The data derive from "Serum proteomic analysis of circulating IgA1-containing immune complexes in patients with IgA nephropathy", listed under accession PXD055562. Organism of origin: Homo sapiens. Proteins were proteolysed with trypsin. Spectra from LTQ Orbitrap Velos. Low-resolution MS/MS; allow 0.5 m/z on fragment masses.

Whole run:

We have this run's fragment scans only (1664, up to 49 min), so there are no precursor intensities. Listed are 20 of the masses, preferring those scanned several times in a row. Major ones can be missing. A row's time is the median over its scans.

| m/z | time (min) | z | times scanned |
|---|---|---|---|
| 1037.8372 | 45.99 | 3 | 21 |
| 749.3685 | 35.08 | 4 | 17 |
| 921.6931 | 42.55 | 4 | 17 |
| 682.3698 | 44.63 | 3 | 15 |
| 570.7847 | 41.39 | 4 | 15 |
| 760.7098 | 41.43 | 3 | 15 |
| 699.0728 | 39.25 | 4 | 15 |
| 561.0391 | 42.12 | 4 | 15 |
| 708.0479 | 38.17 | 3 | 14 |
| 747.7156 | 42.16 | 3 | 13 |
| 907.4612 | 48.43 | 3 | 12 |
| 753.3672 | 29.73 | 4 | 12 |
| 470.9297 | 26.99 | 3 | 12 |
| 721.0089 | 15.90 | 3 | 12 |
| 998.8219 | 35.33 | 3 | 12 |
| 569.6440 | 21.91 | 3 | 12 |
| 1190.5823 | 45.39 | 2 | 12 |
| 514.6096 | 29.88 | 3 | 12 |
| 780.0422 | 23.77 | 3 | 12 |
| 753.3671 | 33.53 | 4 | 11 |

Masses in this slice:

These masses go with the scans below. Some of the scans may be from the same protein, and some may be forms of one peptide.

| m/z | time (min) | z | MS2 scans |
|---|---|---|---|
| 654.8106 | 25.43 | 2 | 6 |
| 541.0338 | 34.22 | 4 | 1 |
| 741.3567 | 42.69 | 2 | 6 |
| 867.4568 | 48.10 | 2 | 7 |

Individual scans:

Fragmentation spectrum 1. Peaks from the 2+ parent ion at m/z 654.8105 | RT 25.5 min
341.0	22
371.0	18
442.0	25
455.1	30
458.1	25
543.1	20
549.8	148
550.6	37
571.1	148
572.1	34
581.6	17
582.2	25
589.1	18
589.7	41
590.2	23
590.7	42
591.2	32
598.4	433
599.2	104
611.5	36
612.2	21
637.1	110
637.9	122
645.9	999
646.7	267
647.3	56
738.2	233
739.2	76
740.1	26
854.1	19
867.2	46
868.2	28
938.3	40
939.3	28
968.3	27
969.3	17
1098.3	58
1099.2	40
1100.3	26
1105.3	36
Interpreted peaks: 341.0 y3; 455.1 y4; 738.2 y6; 867.2 y7; 938.3 y8; 1098.3 y10; 549.8 y10²⁺; 598.4 y11²⁺; 371.0 b4; 442.0 b5; 571.1 b6; 968.3 b9; 1105.3 b10; 645.9 precursor-H2O²⁺; 572.1 b6 M+1; 739.2 y6 M+1; 868.2 y7 M+1; 939.3 y8 M+1; 969.3 b9 M+1; 1099.2 y10 M+1
Possible sequences: {"LPGCAEPWNHGK": "very high, 99%"}

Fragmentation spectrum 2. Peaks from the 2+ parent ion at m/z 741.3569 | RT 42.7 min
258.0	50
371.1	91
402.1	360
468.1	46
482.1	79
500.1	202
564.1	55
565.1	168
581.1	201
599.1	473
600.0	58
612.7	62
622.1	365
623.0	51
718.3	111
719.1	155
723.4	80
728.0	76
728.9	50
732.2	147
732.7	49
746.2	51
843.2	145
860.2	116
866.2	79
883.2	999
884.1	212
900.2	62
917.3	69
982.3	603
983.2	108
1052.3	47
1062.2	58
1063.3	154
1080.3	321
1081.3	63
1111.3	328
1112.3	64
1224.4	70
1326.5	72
Interpreted peaks: no ion series assigned
Possible sequences: unassigned

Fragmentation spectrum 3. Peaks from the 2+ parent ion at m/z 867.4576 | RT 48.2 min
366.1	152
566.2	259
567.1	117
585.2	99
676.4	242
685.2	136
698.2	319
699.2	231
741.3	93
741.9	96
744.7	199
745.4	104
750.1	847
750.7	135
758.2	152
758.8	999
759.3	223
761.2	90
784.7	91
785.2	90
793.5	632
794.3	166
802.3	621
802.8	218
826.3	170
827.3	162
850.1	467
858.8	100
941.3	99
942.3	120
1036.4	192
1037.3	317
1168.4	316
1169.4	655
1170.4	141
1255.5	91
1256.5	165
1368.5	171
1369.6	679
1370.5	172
Interpreted peaks: 366.1 y3; 566.2 y5; 1036.4 y9; 761.2 y13²⁺; 585.2 b5; 698.2 b6; 826.3 b7; 941.3 b8; 1168.4 b10; 1255.5 b11; 1368.5 b12; 758.8 b13²⁺; 802.3 b14²⁺; 1037.3 b9-H2O
Possible sequences: {"NVKENIQDNISLFSL": "very high, 99%"}

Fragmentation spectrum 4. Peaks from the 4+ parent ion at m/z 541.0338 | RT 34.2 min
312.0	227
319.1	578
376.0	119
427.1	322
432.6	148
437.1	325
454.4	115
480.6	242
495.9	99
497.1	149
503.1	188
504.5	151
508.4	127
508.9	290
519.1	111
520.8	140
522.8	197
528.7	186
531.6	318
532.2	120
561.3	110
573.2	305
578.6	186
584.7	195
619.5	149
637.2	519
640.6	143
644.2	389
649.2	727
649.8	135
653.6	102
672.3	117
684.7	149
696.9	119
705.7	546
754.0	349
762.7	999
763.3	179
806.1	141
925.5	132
Interpreted peaks: 312.0 y2; 427.1 y3; 637.2 y5; 319.1 y5²⁺; 578.6 y9²⁺; 684.7 y11²⁺; 584.7 b10²⁺; 649.2 b11²⁺; 705.7 b12²⁺; 762.7 b13²⁺; 925.5 b16²⁺; 696.9 b12-H2O²⁺; 754.0 b13-H2O²⁺
Possible sequences: {"GAIHREELVYELNPLDHR": "very high, 99%"}

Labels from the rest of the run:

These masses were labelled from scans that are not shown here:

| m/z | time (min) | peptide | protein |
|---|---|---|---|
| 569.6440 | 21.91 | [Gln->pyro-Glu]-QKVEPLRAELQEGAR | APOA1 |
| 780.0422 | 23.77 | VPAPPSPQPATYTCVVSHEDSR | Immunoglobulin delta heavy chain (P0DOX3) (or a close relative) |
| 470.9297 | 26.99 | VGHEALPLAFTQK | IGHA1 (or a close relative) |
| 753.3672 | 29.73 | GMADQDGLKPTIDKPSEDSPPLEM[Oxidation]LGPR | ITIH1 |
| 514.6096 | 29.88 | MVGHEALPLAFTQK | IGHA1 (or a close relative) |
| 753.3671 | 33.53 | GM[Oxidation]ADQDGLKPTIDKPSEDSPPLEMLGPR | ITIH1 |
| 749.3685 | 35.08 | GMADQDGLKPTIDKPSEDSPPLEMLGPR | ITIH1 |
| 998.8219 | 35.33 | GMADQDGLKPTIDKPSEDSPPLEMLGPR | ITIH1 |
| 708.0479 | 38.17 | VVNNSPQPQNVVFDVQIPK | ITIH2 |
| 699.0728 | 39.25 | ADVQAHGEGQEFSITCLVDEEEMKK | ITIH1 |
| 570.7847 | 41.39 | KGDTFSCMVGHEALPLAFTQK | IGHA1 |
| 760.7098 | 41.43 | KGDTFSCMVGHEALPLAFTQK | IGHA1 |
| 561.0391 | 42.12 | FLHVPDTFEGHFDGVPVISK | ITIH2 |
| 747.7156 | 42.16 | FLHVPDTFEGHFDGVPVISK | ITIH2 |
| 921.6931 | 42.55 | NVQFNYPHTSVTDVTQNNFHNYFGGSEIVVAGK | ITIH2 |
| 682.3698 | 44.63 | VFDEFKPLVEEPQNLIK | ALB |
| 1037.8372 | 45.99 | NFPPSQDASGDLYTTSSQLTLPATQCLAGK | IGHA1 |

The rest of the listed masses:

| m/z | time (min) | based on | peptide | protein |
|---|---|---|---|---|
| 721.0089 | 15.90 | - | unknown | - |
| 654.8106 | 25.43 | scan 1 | LPGCAEPWNHGK | IGHA1 |
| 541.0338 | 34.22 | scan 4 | GAIHREELVYELNPLDHR | C4B (or a close relative) |
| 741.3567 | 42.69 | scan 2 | unknown | - |
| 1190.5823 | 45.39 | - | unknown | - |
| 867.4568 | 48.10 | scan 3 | NVKENIQDNISLFSL | ITIH2 |
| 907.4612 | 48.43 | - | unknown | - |